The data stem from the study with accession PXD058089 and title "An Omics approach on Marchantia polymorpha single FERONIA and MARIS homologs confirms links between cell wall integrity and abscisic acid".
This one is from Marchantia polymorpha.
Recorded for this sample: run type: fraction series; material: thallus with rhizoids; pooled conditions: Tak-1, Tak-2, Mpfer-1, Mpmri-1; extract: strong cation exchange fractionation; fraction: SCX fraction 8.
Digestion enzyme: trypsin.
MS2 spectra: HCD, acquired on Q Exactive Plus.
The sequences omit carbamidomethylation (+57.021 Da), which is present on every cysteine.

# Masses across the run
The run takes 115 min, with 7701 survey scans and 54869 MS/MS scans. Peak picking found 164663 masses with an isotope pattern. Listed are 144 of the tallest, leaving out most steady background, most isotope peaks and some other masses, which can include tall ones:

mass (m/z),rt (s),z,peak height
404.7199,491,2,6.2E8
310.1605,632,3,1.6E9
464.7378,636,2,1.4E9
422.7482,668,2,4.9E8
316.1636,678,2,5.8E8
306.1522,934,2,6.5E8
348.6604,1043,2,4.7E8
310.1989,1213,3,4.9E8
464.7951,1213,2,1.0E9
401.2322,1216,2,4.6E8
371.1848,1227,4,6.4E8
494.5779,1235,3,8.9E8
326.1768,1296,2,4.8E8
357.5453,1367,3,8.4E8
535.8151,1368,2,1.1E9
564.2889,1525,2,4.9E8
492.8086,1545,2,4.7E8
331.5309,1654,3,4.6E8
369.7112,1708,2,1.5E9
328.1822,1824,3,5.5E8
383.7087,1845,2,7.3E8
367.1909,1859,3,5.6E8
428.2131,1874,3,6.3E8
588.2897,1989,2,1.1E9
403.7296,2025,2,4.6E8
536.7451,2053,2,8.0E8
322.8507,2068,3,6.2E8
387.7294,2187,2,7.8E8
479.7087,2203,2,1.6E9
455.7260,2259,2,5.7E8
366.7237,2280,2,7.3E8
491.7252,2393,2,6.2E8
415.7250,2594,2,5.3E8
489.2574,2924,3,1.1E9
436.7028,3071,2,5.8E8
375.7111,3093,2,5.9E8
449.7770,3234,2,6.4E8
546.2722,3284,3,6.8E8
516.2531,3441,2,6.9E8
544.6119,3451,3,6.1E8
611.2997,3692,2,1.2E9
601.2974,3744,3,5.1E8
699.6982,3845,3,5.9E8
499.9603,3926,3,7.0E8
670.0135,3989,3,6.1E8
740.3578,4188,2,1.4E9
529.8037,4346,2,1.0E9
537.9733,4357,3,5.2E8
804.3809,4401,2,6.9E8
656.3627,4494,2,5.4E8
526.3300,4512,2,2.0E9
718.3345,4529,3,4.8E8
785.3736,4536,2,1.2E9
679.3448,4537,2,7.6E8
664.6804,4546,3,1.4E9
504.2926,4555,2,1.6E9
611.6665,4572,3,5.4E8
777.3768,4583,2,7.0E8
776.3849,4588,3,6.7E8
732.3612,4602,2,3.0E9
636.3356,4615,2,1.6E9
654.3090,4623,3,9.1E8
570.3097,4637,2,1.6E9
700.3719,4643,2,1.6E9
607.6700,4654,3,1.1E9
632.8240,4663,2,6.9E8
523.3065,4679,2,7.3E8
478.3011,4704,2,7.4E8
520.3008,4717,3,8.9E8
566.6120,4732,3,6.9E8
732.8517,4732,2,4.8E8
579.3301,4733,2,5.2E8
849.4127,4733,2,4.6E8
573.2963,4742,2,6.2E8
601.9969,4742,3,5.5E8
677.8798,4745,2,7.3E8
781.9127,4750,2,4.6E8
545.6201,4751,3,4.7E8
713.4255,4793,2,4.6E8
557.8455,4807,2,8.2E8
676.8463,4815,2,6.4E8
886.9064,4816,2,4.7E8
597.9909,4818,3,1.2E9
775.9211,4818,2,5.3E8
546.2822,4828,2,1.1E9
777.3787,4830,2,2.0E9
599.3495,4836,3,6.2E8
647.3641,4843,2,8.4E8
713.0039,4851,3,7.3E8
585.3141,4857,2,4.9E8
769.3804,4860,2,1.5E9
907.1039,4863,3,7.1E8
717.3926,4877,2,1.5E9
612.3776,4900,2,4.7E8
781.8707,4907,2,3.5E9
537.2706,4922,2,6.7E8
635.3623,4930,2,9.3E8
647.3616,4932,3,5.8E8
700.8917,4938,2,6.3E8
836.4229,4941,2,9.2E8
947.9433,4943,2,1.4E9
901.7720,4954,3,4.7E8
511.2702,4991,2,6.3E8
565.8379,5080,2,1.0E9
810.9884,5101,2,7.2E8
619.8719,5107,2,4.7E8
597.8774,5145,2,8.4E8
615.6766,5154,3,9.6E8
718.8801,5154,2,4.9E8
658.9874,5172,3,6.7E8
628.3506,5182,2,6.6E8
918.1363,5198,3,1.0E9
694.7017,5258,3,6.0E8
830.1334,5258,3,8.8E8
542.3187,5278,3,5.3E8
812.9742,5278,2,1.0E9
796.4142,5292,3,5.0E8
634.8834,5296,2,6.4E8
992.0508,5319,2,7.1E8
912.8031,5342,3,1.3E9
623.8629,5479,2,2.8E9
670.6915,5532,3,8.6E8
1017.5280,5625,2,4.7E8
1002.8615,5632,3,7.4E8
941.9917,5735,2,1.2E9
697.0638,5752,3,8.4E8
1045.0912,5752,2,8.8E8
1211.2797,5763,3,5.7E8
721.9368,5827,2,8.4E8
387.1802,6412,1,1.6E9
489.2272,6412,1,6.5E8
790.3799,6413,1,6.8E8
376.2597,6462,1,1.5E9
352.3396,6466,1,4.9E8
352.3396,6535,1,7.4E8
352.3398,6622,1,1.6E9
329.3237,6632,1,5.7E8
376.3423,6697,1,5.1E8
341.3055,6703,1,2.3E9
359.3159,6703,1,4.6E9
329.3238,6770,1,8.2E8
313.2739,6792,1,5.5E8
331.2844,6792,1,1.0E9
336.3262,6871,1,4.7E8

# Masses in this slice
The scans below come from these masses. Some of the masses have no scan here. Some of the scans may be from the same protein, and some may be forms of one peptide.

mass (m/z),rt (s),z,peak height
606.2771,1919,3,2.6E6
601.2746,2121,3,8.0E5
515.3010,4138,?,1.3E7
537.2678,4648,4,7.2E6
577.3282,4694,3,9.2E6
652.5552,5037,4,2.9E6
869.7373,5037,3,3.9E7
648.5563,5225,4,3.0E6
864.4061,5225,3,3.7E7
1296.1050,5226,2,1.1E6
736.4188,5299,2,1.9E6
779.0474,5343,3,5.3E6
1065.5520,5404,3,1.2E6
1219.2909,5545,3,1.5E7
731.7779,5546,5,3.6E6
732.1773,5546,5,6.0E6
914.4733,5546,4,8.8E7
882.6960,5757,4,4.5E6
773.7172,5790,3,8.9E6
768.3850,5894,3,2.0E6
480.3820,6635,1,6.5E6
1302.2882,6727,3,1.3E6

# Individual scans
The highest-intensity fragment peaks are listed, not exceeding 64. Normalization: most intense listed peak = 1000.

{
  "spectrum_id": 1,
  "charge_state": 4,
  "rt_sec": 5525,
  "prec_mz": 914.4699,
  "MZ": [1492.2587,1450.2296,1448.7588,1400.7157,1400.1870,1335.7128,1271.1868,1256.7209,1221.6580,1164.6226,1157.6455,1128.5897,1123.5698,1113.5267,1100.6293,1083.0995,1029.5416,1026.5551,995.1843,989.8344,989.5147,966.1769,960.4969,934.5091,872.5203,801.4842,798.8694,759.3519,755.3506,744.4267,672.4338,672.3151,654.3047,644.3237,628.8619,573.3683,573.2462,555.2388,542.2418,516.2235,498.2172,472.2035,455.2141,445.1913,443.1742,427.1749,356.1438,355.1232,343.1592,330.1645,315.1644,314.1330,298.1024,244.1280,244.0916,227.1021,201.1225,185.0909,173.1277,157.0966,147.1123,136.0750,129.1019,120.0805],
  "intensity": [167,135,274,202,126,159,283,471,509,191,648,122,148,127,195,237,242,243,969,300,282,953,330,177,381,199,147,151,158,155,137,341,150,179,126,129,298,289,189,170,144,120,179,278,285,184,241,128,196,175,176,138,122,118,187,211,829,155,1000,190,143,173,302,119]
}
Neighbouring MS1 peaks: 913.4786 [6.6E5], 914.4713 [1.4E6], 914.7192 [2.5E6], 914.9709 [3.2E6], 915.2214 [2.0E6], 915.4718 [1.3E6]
Putative peptide: SLEDAGVSPEEVNYINAHATSTIVGDLAEVNALKK
ID confidence: 99%
Assignments:
- y1-H2O, 129.10
- imm Y, 136.08
- y1, 147.11
- int. GV, 157.10
- a2, 173.13
- int. SP, 185.09
- b2, 201.12
- int. PE, 227.10
- int. DAG, 244.09
- int. GVS, 244.13
- int. SPE, 314.13
- int. AGVS, 315.16
- b3, 330.16
- int. EVN, 343.16
- int. PEE, 356.14
- b4-H2O, 427.17
- int. SPEE, 443.17
- b4, 445.19
- int. PEEV, 455.21
- int. EEVN, 472.20
- b5-H2O, 498.22
- b5, 516.22
- b6-H2O, 555.24
- b6, 573.25
- y5, 573.37
- y12^2, 628.86
- a7, 644.32
- b7-H2O, 654.30
- b7, 672.32
- y6, 672.43
- b8, 759.35
- y7, 801.48
- y8, 872.52
- y27^3, 966.18
- y28^3, 995.18
- y20^2, 1026.56
- y21^2, 1083.10
- y10, 1100.63
- y11, 1157.65
- y22^2, 1164.62
- y23^2, 1221.66
- y12, 1256.72
- y24^2, 1271.19
- y25^2, 1335.71
- y27^2, 1448.76
- y28^2, 1492.26

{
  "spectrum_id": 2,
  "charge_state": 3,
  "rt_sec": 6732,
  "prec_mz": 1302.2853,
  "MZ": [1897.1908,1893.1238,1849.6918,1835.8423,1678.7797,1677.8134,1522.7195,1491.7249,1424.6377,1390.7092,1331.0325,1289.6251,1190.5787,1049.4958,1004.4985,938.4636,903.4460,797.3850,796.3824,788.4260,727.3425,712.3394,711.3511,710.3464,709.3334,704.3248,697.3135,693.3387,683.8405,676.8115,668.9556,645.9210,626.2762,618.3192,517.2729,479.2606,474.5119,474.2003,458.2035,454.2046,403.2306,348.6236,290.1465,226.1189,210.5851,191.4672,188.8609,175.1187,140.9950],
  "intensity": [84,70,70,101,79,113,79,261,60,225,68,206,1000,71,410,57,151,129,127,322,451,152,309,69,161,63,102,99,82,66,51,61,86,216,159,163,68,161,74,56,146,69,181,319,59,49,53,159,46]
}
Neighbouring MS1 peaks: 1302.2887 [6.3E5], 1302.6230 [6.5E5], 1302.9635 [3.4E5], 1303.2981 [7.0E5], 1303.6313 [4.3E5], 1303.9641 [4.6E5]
Putative peptide: no reliable match

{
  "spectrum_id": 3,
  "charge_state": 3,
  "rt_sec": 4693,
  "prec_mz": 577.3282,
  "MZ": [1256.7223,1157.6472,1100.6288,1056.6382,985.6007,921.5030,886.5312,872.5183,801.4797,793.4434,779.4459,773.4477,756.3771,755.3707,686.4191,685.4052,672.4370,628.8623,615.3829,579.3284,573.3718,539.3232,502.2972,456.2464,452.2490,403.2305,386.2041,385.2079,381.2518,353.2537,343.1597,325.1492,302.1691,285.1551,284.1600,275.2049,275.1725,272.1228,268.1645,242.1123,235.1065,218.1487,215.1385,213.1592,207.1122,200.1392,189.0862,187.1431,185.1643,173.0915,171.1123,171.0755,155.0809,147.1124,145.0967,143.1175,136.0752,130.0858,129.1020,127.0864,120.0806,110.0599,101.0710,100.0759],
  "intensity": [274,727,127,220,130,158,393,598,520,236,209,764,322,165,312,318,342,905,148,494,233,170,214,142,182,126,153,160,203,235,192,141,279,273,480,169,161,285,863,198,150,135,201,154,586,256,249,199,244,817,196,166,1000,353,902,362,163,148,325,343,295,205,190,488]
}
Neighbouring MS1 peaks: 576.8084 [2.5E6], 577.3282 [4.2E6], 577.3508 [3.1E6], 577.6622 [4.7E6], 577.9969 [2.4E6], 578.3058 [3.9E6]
Against scan 1, the neutral mass is about 1924.89 Da lighter. The peaks in common include that scan's y5, y6, y7, y8, y10, y11, y12 and y12^2.
Putative peptide: ATSTIVGDLAEVNALKK
ID confidence: 99%
Assignments:
- y1-H2O, 129.10
- y1-NH3, 130.09
- a2, 145.10
- y1, 147.11
- b2-H2O, 155.08
- int. TS-H2O, 171.08
- b2, 173.09
- int. IV-CO, 185.16
- int. TI-CO, 187.14
- int. TS, 189.09
- int. IV, 213.16
- int. TI, 215.14
- b3-H2O, 242.11
- int. VGD, 272.12
- y2, 275.20
- int. STI-H2O, 284.16
- int. VNA, 285.16
- int. STI, 302.17
- b4-H2O, 343.16
- int. IVGD, 385.21
- b5-H2O, 456.25
- y5, 573.37
- y11^2, 579.33
- y12^2, 628.86
- y6, 672.44
- y13^2, 685.41
- y15^2, 779.45
- y7, 801.48
- y8, 872.52
- y9, 985.60
- y10, 1100.63
- y11, 1157.65
- y12, 1256.72

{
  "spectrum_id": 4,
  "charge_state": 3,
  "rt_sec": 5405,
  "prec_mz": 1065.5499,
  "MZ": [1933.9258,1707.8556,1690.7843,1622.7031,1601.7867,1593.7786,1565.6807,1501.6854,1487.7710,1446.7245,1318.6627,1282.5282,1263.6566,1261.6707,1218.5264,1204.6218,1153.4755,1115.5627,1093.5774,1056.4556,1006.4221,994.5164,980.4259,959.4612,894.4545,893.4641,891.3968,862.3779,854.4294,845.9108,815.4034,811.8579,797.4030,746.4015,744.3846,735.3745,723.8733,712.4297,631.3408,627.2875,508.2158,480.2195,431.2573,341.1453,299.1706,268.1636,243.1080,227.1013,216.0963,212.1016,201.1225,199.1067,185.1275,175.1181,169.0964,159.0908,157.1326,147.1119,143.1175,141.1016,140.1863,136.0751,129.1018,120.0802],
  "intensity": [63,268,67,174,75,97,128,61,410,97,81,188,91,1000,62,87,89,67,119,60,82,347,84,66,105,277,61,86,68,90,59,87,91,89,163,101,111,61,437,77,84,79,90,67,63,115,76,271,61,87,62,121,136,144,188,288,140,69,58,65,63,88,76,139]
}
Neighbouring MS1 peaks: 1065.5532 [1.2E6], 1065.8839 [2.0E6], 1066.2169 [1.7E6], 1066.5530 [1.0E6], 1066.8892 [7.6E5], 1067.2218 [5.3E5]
Putative peptide: AINTGWLHPTINQFNPEPAVTFDTVANVK
ID confidence: 90%
Assignments:
- imm F, 120.08
- y1-H2O, 129.10
- int. PA-CO, 141.10
- y1, 147.11
- a2, 157.13
- imm W, 159.09
- int. PA, 169.10
- b2, 185.13
- int. PT, 199.11
- int. VT, 201.12
- int. NP, 212.10
- int. NT, 216.10
- int. PE, 227.10
- int. NQ, 243.11
- int. PAV, 268.16
- b3, 299.17
- int. NPE, 341.15
- y4, 431.26
- y12^2, 631.34
- b13^2, 723.87
- y14-H2O^2, 735.37
- y14^2, 744.38
- y7, 746.40
- b14^2, 797.40
- b15-NH3^2, 845.91
- b15^2, 854.43
- b8, 893.46
- b16-NH3^2, 894.45
- y9, 994.52
- y10, 1093.58
- b11, 1204.62
- y12, 1261.67
- b12, 1318.66
- b13, 1446.72
- y14, 1487.77
- b14, 1593.78
- y15, 1601.79
- b15, 1707.86
- b17, 1933.93
Looks chimeric with: YGWTGPSVEFDTYFSM[Oxidation]AR (2+), giving y1 175.12, y4 480.22, b4 508.22, y5 627.29, y7 891.40, y8 1006.42, y10 1282.53, y13 1565.68, y14 1622.70

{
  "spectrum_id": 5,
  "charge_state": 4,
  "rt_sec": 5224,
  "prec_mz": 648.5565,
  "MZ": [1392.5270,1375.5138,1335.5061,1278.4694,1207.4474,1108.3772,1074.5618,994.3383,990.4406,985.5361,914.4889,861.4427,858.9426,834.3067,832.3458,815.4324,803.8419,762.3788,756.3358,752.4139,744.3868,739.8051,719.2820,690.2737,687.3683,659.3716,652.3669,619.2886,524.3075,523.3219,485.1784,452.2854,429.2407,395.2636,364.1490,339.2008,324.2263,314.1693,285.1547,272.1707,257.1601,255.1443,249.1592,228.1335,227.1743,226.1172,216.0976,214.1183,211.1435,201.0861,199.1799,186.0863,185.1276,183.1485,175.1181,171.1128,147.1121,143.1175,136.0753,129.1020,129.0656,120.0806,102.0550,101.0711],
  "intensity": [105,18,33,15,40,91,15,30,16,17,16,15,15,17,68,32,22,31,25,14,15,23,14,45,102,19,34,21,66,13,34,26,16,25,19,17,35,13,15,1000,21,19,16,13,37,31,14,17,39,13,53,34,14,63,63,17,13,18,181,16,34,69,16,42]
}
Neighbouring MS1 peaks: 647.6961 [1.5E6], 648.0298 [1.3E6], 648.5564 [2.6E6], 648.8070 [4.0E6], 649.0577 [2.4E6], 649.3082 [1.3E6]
Putative peptide: GAPILAEYLGGAVNCDAYHMTDPR
ID confidence: 99%
Assignments:
- a2, 101.07
- imm E, 102.06
- b2, 129.07
- imm Y, 136.08
- int. LG-CO, 143.12
- int. LG, 171.11
- y1, 175.12
- int. PI-CO, 183.15
- int. LA, 185.13
- int. GGA, 186.09
- int. IL-CO, 199.18
- int. AE, 201.09
- int. PI, 211.14
- int. VN, 214.12
- b3, 226.12
- int. IL, 227.17
- int. LGG, 228.13
- y2-NH3, 255.14
- y2, 272.17
- int. AVN, 285.15
- int. LAE, 314.17
- int. PIL, 324.23
- b4, 339.20
- int. AEY, 364.15
- int. APIL, 395.26
- b5, 452.29
- int. HMTD, 485.18
- b6, 523.32
- int. PILAE, 524.31
- y5, 619.29
- b7, 652.37
- int. PILAEY, 687.37
- y11^2, 690.27
- y12^2, 739.81
- y6, 756.34
- y14^2, 803.84
- b8, 815.43
- y15^2, 832.35
- b10, 985.54
- y8, 990.44

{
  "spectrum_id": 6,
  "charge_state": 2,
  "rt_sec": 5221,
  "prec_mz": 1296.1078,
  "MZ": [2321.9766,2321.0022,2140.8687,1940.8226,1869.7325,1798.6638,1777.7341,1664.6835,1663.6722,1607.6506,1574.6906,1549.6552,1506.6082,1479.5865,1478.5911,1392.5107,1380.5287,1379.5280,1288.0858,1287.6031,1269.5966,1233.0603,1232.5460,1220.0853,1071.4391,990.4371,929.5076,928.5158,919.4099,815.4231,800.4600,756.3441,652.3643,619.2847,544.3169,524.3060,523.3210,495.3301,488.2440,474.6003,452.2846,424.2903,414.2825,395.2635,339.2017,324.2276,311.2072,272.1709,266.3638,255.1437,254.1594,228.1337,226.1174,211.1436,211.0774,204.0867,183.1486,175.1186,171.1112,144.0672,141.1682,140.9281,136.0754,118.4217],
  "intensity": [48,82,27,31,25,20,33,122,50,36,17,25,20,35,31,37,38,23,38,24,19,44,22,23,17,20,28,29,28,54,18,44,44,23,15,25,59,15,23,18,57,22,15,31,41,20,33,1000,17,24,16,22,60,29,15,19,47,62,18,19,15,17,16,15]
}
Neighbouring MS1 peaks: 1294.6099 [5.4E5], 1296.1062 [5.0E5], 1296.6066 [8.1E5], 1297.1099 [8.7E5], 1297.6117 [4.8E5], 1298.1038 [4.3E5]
The same neutral mass as scan 5, at another charge and at about the same time. Shared peaks include scan 5's b6, b7, b8, y1, y2, y5, y6 and y8.
Putative peptide: GAPILAEYLGGAVNCDAYHMTDPR
ID confidence: 99%
Assignments:
- imm Y, 136.08
- int. LG, 171.11
- y1, 175.12
- int. PI-CO, 183.15
- int. PI, 211.14
- b3, 226.12
- int. LGG, 228.13
- y2-H2O, 254.16
- y2-NH3, 255.14
- y2, 272.17
- a4, 311.21
- int. PIL, 324.23
- b4, 339.20
- int. APIL, 395.26
- a5, 424.29
- b5, 452.28
- y4, 488.24
- a6, 495.33
- b6, 523.32
- int. PILAE, 524.31
- y5, 619.28
- b7, 652.36
- y6, 756.34
- b8, 815.42
- y7, 919.41
- b9, 928.52
- y8, 990.44
- y11, 1379.53
- y11+i, 1380.53
- y12, 1478.59
- y12+i, 1479.59
- y13, 1549.66
- y15, 1663.67

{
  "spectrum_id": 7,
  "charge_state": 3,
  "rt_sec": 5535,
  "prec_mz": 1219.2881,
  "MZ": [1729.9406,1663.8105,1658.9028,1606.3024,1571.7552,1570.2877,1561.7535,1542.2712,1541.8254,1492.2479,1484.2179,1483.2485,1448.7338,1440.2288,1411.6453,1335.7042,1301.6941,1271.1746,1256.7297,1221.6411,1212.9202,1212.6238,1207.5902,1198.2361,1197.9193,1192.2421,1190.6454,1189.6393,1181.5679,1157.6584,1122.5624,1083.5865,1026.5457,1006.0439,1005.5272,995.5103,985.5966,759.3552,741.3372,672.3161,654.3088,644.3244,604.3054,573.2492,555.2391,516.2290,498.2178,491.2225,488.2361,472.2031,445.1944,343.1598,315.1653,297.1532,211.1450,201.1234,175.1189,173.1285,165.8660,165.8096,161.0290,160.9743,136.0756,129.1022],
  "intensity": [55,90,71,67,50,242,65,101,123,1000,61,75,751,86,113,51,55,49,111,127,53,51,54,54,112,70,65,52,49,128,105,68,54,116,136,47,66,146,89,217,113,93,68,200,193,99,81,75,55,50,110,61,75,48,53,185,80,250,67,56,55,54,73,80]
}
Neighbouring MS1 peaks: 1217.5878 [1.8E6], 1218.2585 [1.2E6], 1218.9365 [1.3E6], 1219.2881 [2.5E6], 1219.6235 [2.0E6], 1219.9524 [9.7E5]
Putative peptide: SLEDAGVSPEEVNYINAHATSTIVGDLAEVNALKK via the M+1 peak
ID confidence: 90%
Assignments:
- y1-H2O, 129.10
- imm Y, 136.08
- a2, 173.13
- b2, 201.12
- int. AGVS, 315.17
- int. EVN, 343.16
- b4, 445.19
- int. EEVN, 472.20
- a5, 488.24
- b5-H2O, 498.22
- b5, 516.23
- b6-H2O, 555.24
- b6, 573.25
- a7, 644.32
- b7-H2O, 654.31
- b7, 672.32
- b8-H2O, 741.34
- b8, 759.36
- y9, 985.60
- y20^2, 1026.55
- y10-NH3, 1083.59
- y11, 1157.66
- y23-H2O^2, 1212.62
- precursor-H2O^3, 1212.92
- y23^2, 1221.64
- y12, 1256.73
- y24^2, 1271.17
- y25^2, 1335.70
- y27-NH3^2, 1440.23
- y27^2, 1448.73
- y28-H2O^2, 1483.25
- y28^2, 1492.25
- y29^2, 1541.83
- y30^2, 1570.29
- y16, 1658.90
- y17, 1729.94

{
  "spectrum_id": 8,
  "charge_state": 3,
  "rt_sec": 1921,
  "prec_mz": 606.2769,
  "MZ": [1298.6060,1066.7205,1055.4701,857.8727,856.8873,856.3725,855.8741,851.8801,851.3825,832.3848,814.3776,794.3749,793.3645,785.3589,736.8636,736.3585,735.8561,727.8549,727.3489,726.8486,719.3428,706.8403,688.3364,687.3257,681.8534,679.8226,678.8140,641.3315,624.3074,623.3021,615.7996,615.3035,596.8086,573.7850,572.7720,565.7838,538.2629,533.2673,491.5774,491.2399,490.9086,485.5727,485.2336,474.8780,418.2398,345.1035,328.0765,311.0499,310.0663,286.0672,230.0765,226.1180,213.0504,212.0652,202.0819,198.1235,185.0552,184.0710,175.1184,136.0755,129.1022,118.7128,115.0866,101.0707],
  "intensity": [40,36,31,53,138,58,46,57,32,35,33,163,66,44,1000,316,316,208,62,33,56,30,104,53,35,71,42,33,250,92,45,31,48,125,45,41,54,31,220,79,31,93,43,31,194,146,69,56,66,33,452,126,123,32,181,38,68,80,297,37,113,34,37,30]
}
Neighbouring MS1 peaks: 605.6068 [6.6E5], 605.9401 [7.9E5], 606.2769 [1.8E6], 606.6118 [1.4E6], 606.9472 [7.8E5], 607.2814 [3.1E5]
Putative peptide: NDDPQTASRP[Oxidation]WDKDR
ID confidence: 45%
Alternatives: NDDPQTASRPW[Oxidation]DKDR (45%)
The site of the modification is ambiguous.
Assignments for the leading candidate:
- imm Q, 101.07
- y1, 175.12
- int. PQ-CO, 198.12
- a2, 202.08
- b2-H2O, 212.07
- b2-NH3, 213.05
- int. PQ, 226.12
- b2, 230.08
- b3-NH3, 328.08
- b3, 345.10
- y3, 418.24
- int. PQTAS, 485.23
- y12^3, 491.58
- y4, 533.27
- y8^2, 538.26
- y9^2, 573.79
- y10-H2O^2, 615.30
- y10-NH3^2, 615.80
- y10^2, 624.31
- int. PQTASR, 641.33
- y11-NH3^2, 679.82
- y11^2, 688.34
- y5, 719.34
- y12-H2O^2, 727.85
- y12^2, 736.86
- y13^2, 794.37
- y6-H2O, 814.38
- y6, 832.38
- y14^2, 851.88

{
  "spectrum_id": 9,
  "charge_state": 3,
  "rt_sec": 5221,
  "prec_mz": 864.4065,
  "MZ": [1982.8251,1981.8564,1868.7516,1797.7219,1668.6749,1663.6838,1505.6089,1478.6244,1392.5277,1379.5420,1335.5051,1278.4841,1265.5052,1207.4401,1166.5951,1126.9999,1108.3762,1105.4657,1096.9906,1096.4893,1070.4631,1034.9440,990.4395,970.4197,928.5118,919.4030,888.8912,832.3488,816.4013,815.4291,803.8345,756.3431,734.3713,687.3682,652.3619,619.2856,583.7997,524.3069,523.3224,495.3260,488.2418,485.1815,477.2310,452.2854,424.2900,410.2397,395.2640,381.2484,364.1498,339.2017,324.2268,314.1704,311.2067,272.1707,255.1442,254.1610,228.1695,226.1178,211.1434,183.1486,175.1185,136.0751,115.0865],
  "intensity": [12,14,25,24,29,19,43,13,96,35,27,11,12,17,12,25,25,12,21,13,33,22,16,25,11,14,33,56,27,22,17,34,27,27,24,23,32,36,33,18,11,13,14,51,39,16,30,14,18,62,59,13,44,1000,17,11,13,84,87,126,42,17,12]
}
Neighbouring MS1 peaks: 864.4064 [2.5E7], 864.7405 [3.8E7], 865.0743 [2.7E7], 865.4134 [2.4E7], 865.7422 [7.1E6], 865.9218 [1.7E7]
Same neutral mass as scan 5, in a different charge state and at about the same time. Shared peaks include scan 5's b8, y1, y2, y5, y6, y8, y14^2 and y15^2.
Putative peptide: GAPILAEYLGGAVNCDAYHMTDPR
ID confidence: 99%
Assignments:
- imm Y, 136.08
- y1, 175.12
- int. PI-CO, 183.15
- int. PI, 211.14
- b3, 226.12
- y2-H2O, 254.16
- y2-NH3, 255.14
- y2, 272.17
- a4, 311.21
- int. LAE, 314.17
- int. PIL, 324.23
- b4, 339.20
- int. AEY, 364.15
- int. APIL, 395.26
- a5, 424.29
- b5, 452.29
- int. LAEY, 477.23
- int. HMTD, 485.18
- y4, 488.24
- a6, 495.33
- b6, 523.32
- int. PILAE, 524.31
- y5, 619.29
- b7, 652.36
- int. PILAEY, 687.37
- y6, 756.34
- y14^2, 803.83
- b8, 815.43
- y15^2, 832.35
- y16^2, 888.89
- y7, 919.40
- b9, 928.51
- y17^2, 970.42
- y8, 990.44
- y18^2, 1034.94
- y19^2, 1070.46
- y9, 1105.47
- y20^2, 1127.00
- y10, 1265.51
- y11, 1379.54
- y15, 1663.68

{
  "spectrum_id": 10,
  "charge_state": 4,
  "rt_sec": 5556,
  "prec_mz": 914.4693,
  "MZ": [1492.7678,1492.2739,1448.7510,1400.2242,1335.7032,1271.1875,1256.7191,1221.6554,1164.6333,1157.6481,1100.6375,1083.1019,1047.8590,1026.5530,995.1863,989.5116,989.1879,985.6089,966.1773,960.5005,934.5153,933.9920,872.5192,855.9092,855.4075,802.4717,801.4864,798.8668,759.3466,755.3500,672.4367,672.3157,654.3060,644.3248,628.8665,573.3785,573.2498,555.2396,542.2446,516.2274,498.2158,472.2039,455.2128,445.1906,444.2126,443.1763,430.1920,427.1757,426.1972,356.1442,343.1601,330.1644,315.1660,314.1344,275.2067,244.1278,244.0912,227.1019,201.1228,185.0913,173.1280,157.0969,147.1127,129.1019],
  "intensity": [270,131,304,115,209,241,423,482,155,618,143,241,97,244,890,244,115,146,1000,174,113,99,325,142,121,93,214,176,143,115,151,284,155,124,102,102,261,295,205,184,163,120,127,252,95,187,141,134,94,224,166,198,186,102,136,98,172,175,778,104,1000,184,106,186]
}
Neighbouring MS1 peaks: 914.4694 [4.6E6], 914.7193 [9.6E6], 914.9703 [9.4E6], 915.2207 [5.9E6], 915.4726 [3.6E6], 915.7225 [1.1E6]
The same precursor as scan 1. Recurring here: scan 1's y22^2, y23^2, y24^2, y25^2, y27^2, y27^3, y28^2 and y28^3.
Putative peptide: SLEDAGVSPEEVNYINAHATSTIVGDLAEVNALKK
ID confidence: 99%
Assignments:
- y1-H2O, 129.10
- y1, 147.11
- int. GV, 157.10
- a2, 173.13
- int. SP, 185.09
- b2, 201.12
- int. PE, 227.10
- int. DAG, 244.09
- int. GVS, 244.13
- y2, 275.21
- int. SPE, 314.13
- int. AGVS, 315.17
- b3, 330.16
- int. EVN, 343.16
- int. PEE, 356.14
- b4-H2O, 427.18
- int. SPEE, 443.18
- b4, 445.19
- int. PEEV, 455.21
- int. EEVN, 472.20
- b5-H2O, 498.22
- b5, 516.23
- b6-H2O, 555.24
- b6, 573.25
- y5, 573.38
- y12^2, 628.87
- a7, 644.32
- b7-H2O, 654.31
- b7, 672.32
- y6, 672.44
- b8, 759.35
- y7, 801.49
- y8, 872.52
- y27^3, 966.18
- y9, 985.61
- y28^3, 995.19
- y20^2, 1026.55
- y21^2, 1083.10
- y10, 1100.64
- y11, 1157.65
- y22^2, 1164.63
- y23^2, 1221.66
- y12, 1256.72
- y24^2, 1271.19
- y25^2, 1335.70
- y26^2, 1400.22
- y27^2, 1448.75
- y28^2, 1492.27
- y28^2+i, 1492.77

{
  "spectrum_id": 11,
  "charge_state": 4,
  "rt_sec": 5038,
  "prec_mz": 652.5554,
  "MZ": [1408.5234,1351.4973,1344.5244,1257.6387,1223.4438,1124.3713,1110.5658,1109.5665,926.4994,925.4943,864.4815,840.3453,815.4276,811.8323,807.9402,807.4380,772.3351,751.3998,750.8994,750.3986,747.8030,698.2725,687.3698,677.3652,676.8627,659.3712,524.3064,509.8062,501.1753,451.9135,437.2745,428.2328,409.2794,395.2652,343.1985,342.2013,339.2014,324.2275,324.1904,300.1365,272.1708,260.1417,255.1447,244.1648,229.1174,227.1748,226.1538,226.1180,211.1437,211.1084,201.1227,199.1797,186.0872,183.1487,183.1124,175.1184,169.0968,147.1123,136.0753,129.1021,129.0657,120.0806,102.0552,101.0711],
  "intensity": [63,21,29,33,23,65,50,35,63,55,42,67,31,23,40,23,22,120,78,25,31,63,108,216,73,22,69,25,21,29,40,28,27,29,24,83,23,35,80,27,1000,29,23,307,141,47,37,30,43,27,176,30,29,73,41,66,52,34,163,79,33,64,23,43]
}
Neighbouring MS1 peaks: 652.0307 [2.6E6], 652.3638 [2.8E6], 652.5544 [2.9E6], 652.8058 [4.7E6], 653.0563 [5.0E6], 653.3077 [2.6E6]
Relative to scan 6, this peptide measures about 15.99 Da heavier. The peaks in common include that scan's b3, b4, b8, y1 and y2. Moved by the same mass: that scan's y6 to 772.34.
Putative peptide: GAPILAEYLGGAVNCDAYHM[Oxidation]TDPR
ID confidence: 90%
Assignments:
- a2, 101.07
- imm E, 102.06
- b2, 129.07
- imm Y, 136.08
- y1, 175.12
- int. GGA, 186.09
- b3, 226.12
- y2-NH3, 255.14
- y2, 272.17
- int. PIL, 324.23
- b4, 339.20
- int. APIL, 395.27
- int. HM[Oxidation]TD, 501.18
- int. PILAE, 524.31
- int. PILAEY, 687.37
- y11^2, 698.27
- y12^2, 747.80
- y6, 772.34
- y14^2, 811.83
- b8, 815.43
- y15^2, 840.35

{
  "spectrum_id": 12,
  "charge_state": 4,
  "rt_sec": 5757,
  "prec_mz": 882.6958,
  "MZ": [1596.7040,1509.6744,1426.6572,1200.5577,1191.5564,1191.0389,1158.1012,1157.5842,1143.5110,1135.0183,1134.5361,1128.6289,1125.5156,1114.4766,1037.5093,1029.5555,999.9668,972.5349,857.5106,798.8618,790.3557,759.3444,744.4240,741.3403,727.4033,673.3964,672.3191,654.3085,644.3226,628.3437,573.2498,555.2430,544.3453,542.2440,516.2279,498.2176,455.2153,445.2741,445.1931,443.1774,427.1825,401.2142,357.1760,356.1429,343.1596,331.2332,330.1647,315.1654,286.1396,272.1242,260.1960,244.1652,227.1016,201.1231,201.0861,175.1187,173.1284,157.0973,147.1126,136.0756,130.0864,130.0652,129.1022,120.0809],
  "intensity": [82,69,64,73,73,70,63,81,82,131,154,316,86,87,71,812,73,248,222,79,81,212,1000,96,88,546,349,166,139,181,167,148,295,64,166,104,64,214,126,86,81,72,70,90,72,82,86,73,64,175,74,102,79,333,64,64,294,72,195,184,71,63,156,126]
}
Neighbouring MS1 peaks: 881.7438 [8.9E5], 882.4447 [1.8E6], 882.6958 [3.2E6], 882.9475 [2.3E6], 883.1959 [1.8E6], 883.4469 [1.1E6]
Putative peptide: SLEDAGVSPEEVNYINAHATSTIVGDLAEVNALK via the M+1 peak
ID confidence: 85%
Alternatives: SLEDAGVSPEEVN[Deamidated]YINAHATSTIVGDLAEVNALK (5%); SLEDAGVSPEEVNYIN[Deamidated]AHATSTIVGDLAEVNALK (5%)
Deamidation and a 13C precursor both add about 1 Da.
Assignments for the leading candidate:
- y1-H2O, 129.10
- y1-NH3, 130.09
- imm Y, 136.08
- y1, 147.11
- int. GV, 157.10
- a2, 173.13
- int. AE, 201.09
- b2, 201.12
- int. PE, 227.10
- y2, 260.20
- int. VGD, 272.12
- int. GDL, 286.14
- int. AGVS, 315.17
- b3, 330.16
- y3, 331.23
- int. EVN, 343.16
- int. PEE, 356.14
- int. GDLA, 357.18
- b4-H2O, 427.18
- int. SPEE, 443.18
- b4, 445.19
- y4, 445.27
- int. PEEV, 455.22
- b5-H2O, 498.22
- b5, 516.23
- y5, 544.35
- b6-H2O, 555.24
- b6, 573.25
- a7, 644.32
- b7-H2O, 654.31
- b7, 672.32
- y7-NH3, 727.40
- b8-H2O, 741.34
- y7, 744.42
- b8, 759.34
- y8, 857.51
- y9, 972.53
- y10, 1029.56
- b11, 1114.48
- y11, 1128.63
- b22-H2O^2, 1134.54
- b22-NH3^2, 1135.02
- b23-NH3^2, 1191.56

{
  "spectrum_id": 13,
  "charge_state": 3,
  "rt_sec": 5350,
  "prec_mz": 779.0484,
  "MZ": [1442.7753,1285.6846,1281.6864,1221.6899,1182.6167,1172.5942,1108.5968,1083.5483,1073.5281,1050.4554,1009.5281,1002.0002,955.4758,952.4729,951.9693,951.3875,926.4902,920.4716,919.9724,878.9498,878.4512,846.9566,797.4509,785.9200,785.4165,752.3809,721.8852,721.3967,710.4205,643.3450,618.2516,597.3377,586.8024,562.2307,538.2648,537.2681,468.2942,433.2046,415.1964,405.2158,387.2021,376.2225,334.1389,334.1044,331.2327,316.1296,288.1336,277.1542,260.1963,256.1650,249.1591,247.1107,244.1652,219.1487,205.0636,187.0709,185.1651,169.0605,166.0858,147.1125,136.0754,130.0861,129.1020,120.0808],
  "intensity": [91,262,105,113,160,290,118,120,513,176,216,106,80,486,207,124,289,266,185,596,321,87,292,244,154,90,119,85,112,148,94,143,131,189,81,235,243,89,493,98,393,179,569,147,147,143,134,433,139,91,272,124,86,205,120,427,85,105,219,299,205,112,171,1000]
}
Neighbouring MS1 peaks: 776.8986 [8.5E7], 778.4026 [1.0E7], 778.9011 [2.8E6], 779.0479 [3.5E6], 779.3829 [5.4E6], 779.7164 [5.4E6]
Putative peptide: EGFVM[Oxidation]GEGAGVLVM[Oxidation]ESLEHALK
ID confidence: 99%
Assignments:
- imm F, 120.08
- y1-H2O, 129.10
- y1-NH3, 130.09
- y1, 147.11
- b2-H2O, 169.06
- b2, 187.07
- int. M[Oxidation]G, 205.06
- int. VM[Oxidation], 247.11
- y2, 260.20
- b3-H2O, 316.13
- y3, 331.23
- int. M[Oxidation]GE, 334.10
- b3, 334.14
- a4, 405.22
- b4-H2O, 415.20
- b4, 433.20
- y4, 468.29
- y9^2, 537.27
- b5-H2O, 562.23
- y10^2, 586.80
- y5, 597.34
- y11^2, 643.35
- y6, 710.42
- y13^2, 721.40
- y15^2, 785.42
- y15^2+i, 785.92
- y7, 797.45
- y17^2, 878.45
- y17^2+i, 878.95
- y18-CH4SO^2, 919.97
- y18-CH4SO^2+i, 920.47
- y8, 926.49
- b10, 951.39
- y18^2, 951.97
- y9-CH4SO, 1009.53
- b11, 1050.46
- y9, 1073.53
- y10-CH4SO, 1108.60
- y10, 1172.59
- y11-CH4SO, 1221.69
- y11, 1285.68

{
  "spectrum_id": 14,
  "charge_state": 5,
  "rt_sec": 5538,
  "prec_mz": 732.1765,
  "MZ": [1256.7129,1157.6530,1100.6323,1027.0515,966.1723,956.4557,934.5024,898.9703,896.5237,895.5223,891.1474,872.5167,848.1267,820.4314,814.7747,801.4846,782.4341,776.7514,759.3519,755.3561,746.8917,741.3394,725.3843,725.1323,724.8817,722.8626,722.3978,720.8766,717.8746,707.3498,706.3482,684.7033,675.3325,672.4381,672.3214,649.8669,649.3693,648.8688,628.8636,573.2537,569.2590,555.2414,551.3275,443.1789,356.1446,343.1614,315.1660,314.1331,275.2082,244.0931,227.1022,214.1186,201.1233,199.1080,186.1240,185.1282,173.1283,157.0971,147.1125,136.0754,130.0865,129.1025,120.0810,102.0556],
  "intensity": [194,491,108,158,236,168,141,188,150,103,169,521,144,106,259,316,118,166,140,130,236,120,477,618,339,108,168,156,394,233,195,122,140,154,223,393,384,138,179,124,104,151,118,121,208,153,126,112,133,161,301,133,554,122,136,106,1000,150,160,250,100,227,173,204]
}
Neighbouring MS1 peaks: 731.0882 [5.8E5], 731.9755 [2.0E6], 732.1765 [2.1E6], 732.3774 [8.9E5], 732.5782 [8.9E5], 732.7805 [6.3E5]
Putative peptide: SLEDAGVSPEEVNYINAHATSTIVGDLAEVNALKK via the M+2 peak
ID confidence: 55%
Alternatives: SLEDAGVSPEEVNYIN[Deamidated]AHATSTIVGDLAEVNALKK via the M+1 peak (30%)
Deamidation and a 13C precursor both add about 1 Da.
Assignments for the leading candidate:
- imm E, 102.06
- y1-H2O, 129.10
- y1-NH3, 130.09
- imm Y, 136.08
- y1, 147.11
- int. GV, 157.10
- a2, 173.13
- int. LA, 185.13
- int. VN-CO, 186.12
- int. PE-CO, 199.11
- b2, 201.12
- int. VN, 214.12
- int. PE, 227.10
- int. DAG, 244.09
- y2, 275.21
- int. SPE, 314.13
- int. AGVS, 315.17
- int. EVN, 343.16
- int. PEE, 356.14
- int. SPEE, 443.18
- b6-H2O, 555.24
- int. PEEVN, 569.26
- b6, 573.25
- y12^2, 628.86
- b7, 672.32
- y6, 672.44
- y20^3, 684.70
- y21^3, 722.40
- b8-H2O, 741.34
- b8, 759.35
- y22^3, 776.75
- y7, 801.48
- y23^3, 814.77
- y8, 872.52
- y27^3, 966.17
- y10, 1100.63
- y11, 1157.65
- y12, 1256.71

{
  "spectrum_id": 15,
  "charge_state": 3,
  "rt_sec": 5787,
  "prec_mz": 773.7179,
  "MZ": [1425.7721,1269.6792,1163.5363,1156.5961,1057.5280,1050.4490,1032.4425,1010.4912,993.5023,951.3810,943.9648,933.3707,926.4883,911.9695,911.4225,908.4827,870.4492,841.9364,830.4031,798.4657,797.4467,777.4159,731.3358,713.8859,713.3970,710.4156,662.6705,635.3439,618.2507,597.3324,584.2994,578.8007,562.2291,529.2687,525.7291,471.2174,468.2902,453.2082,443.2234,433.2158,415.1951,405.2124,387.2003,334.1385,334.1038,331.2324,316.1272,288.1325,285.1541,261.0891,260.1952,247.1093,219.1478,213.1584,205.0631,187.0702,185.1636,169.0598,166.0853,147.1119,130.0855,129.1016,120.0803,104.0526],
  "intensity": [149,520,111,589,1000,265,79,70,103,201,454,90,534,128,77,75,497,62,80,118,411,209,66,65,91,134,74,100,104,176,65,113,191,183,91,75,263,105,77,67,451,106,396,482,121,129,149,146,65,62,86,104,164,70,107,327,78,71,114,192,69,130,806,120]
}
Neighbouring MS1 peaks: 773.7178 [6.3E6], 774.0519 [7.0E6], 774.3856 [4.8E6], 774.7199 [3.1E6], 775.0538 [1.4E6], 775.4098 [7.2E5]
Relative to scan 13, this peptide measures about 15.99 Da lighter. The peaks in common include scan 13's y1, y2, y3, y4, y5, y6, y7 and y8. Shifted by that mass, divided by the ion's charge: scan 13's y9 to 1057.53, y9^2 to 529.27, y10 to 1156.60, y10^2 to 578.80, y11 to 1269.68.
Putative peptide: EGFVM[Oxidation]GEGAGVLVMESLEHALK
ID confidence: 99%
Assignments:
- imm M, 104.05
- imm F, 120.08
- y1-H2O, 129.10
- y1-NH3, 130.09
- y1, 147.11
- b2-H2O, 169.06
- int. VL-CO, 185.16
- b2, 187.07
- int. M[Oxidation]G, 205.06
- int. VL, 213.16
- int. VM[Oxidation], 247.11
- y2, 260.20
- int. ME, 261.09
- int. GAGV, 285.15
- b3-H2O, 316.13
- y3, 331.23
- int. M[Oxidation]GE, 334.10
- b3, 334.14
- b4-H2O, 415.20
- y4, 468.29
- y9^2, 529.27
- b5-H2O, 562.23
- y10^2, 578.80
- y5, 597.33
- y11^2, 635.34
- y19^3, 662.67
- y6, 710.42
- y15^2, 777.42
- y7, 797.45
- y16^2, 841.94
- y17^2, 870.45
- y8-H2O, 908.48
- y18-CH4SO^2, 911.97
- y8, 926.49
- b10-H2O, 933.37
- y18^2, 943.96
- b10, 951.38
- y19^2, 993.50
- b11-H2O, 1032.44
- b11, 1050.45
- y9, 1057.53
- y10, 1156.60
- b12, 1163.54
- y11, 1269.68
- y13, 1425.77

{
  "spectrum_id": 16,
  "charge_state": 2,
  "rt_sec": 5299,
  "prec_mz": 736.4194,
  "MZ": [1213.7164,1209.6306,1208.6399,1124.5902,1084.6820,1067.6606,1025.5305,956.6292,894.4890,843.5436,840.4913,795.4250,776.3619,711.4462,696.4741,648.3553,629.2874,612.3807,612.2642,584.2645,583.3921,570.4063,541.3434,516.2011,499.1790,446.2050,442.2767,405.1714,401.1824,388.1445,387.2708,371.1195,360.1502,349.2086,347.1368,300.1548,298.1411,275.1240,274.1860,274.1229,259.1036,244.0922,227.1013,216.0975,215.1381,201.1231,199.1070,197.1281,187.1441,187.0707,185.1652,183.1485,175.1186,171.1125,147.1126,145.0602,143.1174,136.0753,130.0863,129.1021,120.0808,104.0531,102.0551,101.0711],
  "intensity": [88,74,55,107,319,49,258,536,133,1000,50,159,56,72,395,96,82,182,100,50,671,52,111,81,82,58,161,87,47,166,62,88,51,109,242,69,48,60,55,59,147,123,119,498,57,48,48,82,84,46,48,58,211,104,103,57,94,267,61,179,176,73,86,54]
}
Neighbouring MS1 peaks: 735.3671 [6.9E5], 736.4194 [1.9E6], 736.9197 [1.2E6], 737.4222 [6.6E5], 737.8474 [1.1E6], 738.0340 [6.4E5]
Putative peptide: SGNEQLFLPVLVR
ID confidence: 99%
Assignments:
- imm Q, 101.07
- imm E, 102.06
- imm F, 120.08
- b2, 145.06
- y1, 175.12
- int. PV, 197.13
- int. NE-CO, 216.10
- int. NE, 244.09
- b3, 259.10
- y2, 274.19
- a4, 360.15
- b4-NH3, 371.12
- y3, 387.27
- b4, 388.14
- b5-NH3, 499.18
- b5, 516.20
- y5, 583.39
- b6-NH3, 612.26
- b6, 629.29
- y6, 696.47
- b7, 776.36
- y7, 843.54
- y8, 956.63
- y9-NH3, 1067.66
- y9, 1084.68
- y10, 1213.72

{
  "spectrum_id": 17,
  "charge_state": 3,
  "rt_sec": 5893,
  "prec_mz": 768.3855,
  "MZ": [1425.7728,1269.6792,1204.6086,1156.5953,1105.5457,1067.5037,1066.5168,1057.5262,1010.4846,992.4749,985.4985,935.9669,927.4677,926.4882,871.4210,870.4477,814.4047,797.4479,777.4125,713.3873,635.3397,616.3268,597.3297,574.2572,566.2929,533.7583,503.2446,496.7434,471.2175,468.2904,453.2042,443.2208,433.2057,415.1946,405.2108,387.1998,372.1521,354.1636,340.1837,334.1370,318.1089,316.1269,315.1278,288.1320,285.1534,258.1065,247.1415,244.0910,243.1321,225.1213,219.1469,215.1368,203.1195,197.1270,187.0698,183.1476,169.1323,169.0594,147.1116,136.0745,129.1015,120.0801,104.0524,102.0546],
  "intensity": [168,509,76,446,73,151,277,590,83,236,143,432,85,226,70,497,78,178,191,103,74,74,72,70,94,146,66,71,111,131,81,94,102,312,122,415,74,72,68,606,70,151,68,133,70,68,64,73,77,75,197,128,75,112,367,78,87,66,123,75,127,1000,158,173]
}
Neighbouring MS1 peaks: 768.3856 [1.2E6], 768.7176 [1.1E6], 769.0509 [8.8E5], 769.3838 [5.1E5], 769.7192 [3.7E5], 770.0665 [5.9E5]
Against scan 15, the neutral mass is about 16.00 Da lighter. The peaks in common include that scan's y8, y9, y10, y11, y11^2, y13, y15^2 and y17^2. Shifted by that mass, divided by the ion's charge: that scan's y18^2 to 935.97, y19^2 to 985.50.
Putative peptide: EGFVMGEGAGVLVMESLEHALK
ID confidence: 99%
Assignments:
- a1, 102.05
- imm M, 104.05
- imm F, 120.08
- y1-H2O, 129.10
- y1, 147.11
- b2-H2O, 169.06
- b2, 187.07
- int. LE-CO, 215.14
- int. FV-CO, 219.15
- int. LE-H2O, 225.12
- int. LE, 243.13
- int. GEG, 244.09
- int. FV, 247.14
- int. EGA, 258.11
- int. GAGV, 285.15
- int. GEGA, 315.13
- b3-H2O, 316.13
- int. MGE, 318.11
- b3, 334.14
- a4, 405.21
- b4-H2O, 415.19
- b4, 433.21
- y4, 468.29
- y5, 597.33
- y11^2, 635.34
- y13^2, 713.39
- y15^2, 777.41
- y7, 797.45
- y17^2, 870.45
- y8, 926.49
- y18^2, 935.97
- y19^2, 985.50
- y9, 1057.53
- y10, 1156.60
- y11, 1269.68
- y13, 1425.77

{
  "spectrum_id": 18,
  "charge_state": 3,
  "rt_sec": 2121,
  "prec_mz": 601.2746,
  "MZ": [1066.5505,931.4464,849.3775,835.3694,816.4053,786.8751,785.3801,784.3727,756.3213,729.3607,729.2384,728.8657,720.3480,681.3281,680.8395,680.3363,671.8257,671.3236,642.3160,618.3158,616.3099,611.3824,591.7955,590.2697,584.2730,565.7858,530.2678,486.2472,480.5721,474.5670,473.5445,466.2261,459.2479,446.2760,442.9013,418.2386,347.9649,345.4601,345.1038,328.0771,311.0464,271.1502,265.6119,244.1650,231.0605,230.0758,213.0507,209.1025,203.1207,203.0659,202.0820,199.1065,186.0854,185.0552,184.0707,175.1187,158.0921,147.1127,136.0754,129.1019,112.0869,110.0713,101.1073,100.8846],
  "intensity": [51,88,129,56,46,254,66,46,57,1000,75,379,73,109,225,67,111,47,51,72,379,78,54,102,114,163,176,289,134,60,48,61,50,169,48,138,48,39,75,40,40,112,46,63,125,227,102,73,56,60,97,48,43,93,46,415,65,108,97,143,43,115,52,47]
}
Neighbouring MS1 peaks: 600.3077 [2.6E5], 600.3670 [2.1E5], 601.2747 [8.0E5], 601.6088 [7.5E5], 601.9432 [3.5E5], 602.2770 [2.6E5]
Putative peptide: NDDPQ[Deamidated]TASRPWDKDR
ID confidence: 98%
Assignments:
- imm K, 101.11
- imm R-NH3, 112.09
- y1-NH3, 158.09
- y1, 175.12
- a2, 202.08
- int. DD-CO, 203.07
- b2-NH3, 213.05
- b2, 230.08
- int. DD, 231.06
- b3-NH3, 328.08
- b3, 345.10
- y3, 418.24
- y8^2, 530.27
- y9^2, 565.79
- y10^2, 616.31
- int. PQ[Deamidated]TASR, 642.32
- y11-H2O^2, 671.83
- y11^2, 680.84
- y12-H2O^2, 720.35
- y12^2, 729.36
- y13^2, 786.88
- y6, 816.41
- y14-H2O^2, 835.37

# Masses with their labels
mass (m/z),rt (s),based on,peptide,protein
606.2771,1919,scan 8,NDDPQTASRP[Oxidation]WDKDR (site uncertain),"3-oxoacyl-[acyl-carrier-protein] synthase I, chloroplastic (A0A176WKY2)"
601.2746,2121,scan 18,NDDPQ[Deamidated]TASRPWDKDR,"3-oxoacyl-[acyl-carrier-protein] synthase I, chloroplastic (A0A176WKY2)"
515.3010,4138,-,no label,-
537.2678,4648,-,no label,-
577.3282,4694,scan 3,ATSTIVGDLAEVNALKK,"3-oxoacyl-[acyl-carrier-protein] synthase I, chloroplastic (A0A176WKY2)"
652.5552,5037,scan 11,GAPILAEYLGGAVNCDAYHM[Oxidation]TDPR,"3-oxoacyl-[acyl-carrier-protein] synthase I, chloroplastic (A0A176WKY2)"
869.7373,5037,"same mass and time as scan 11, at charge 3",GAPILAEYLGGAVNCDAYHM[Oxidation]TDPR,"3-oxoacyl-[acyl-carrier-protein] synthase I, chloroplastic (A0A176WKY2)"
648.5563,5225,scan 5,GAPILAEYLGGAVNCDAYHMTDPR,"3-oxoacyl-[acyl-carrier-protein] synthase I, chloroplastic (A0A176WKY2)"
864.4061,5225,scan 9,GAPILAEYLGGAVNCDAYHMTDPR,"3-oxoacyl-[acyl-carrier-protein] synthase I, chloroplastic (A0A176WKY2)"
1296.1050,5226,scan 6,GAPILAEYLGGAVNCDAYHMTDPR,"3-oxoacyl-[acyl-carrier-protein] synthase I, chloroplastic (A0A176WKY2)"
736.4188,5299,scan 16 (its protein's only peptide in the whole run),SGNEQLFLPVLVR,Uncharacterized protein (A0A176VTM5) (rests on one peptide)
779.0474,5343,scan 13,EGFVM[Oxidation]GEGAGVLVM[Oxidation]ESLEHALK,"3-oxoacyl-[acyl-carrier-protein] synthase I, chloroplastic (A0A176WKY2)"
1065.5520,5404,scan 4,AINTGWLHPTINQFNPEPAVTFDTVANVK,"3-oxoacyl-[acyl-carrier-protein] synthase I, chloroplastic (A0A176WKY2)"
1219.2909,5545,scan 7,SLEDAGVSPEEVNYINAHATSTIVGDLAEVNALKK via the M+1 peak,"3-oxoacyl-[acyl-carrier-protein] synthase I, chloroplastic (A0A176WKY2)"
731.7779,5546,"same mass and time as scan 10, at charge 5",SLEDAGVSPEEVNYINAHATSTIVGDLAEVNALKK,"3-oxoacyl-[acyl-carrier-protein] synthase I, chloroplastic (A0A176WKY2)"
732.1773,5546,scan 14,SLEDAGVSPEEVNYINAHATSTIVGDLAEVNALKK via the M+2 peak (uncertain),"3-oxoacyl-[acyl-carrier-protein] synthase I, chloroplastic (A0A176WKY2)"
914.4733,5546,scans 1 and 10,SLEDAGVSPEEVNYINAHATSTIVGDLAEVNALKK,"3-oxoacyl-[acyl-carrier-protein] synthase I, chloroplastic (A0A176WKY2)"
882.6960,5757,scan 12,SLEDAGVSPEEVNYINAHATSTIVGDLAEVNALK via the M+1 peak,"3-oxoacyl-[acyl-carrier-protein] synthase I, chloroplastic (A0A176WKY2)"
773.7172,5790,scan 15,EGFVM[Oxidation]GEGAGVLVMESLEHALK,"3-oxoacyl-[acyl-carrier-protein] synthase I, chloroplastic (A0A176WKY2)"
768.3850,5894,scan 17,EGFVMGEGAGVLVMESLEHALK,"3-oxoacyl-[acyl-carrier-protein] synthase I, chloroplastic (A0A176WKY2)"
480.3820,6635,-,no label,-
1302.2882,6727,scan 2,no label,-

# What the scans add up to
- Scans 1, 3, 4, 5, 6, 7, 8, 9, 10, 11, 12, 13, 14, 15, 17 and 18: 7 peptides of 3-oxoacyl-[acyl-carrier-protein] synthase I, chloroplastic (AXG93_1200s1550, A0A176WKY2). These scans cover residues 280-316, 318-341, 354-388 and 423-451 of its 480 residues.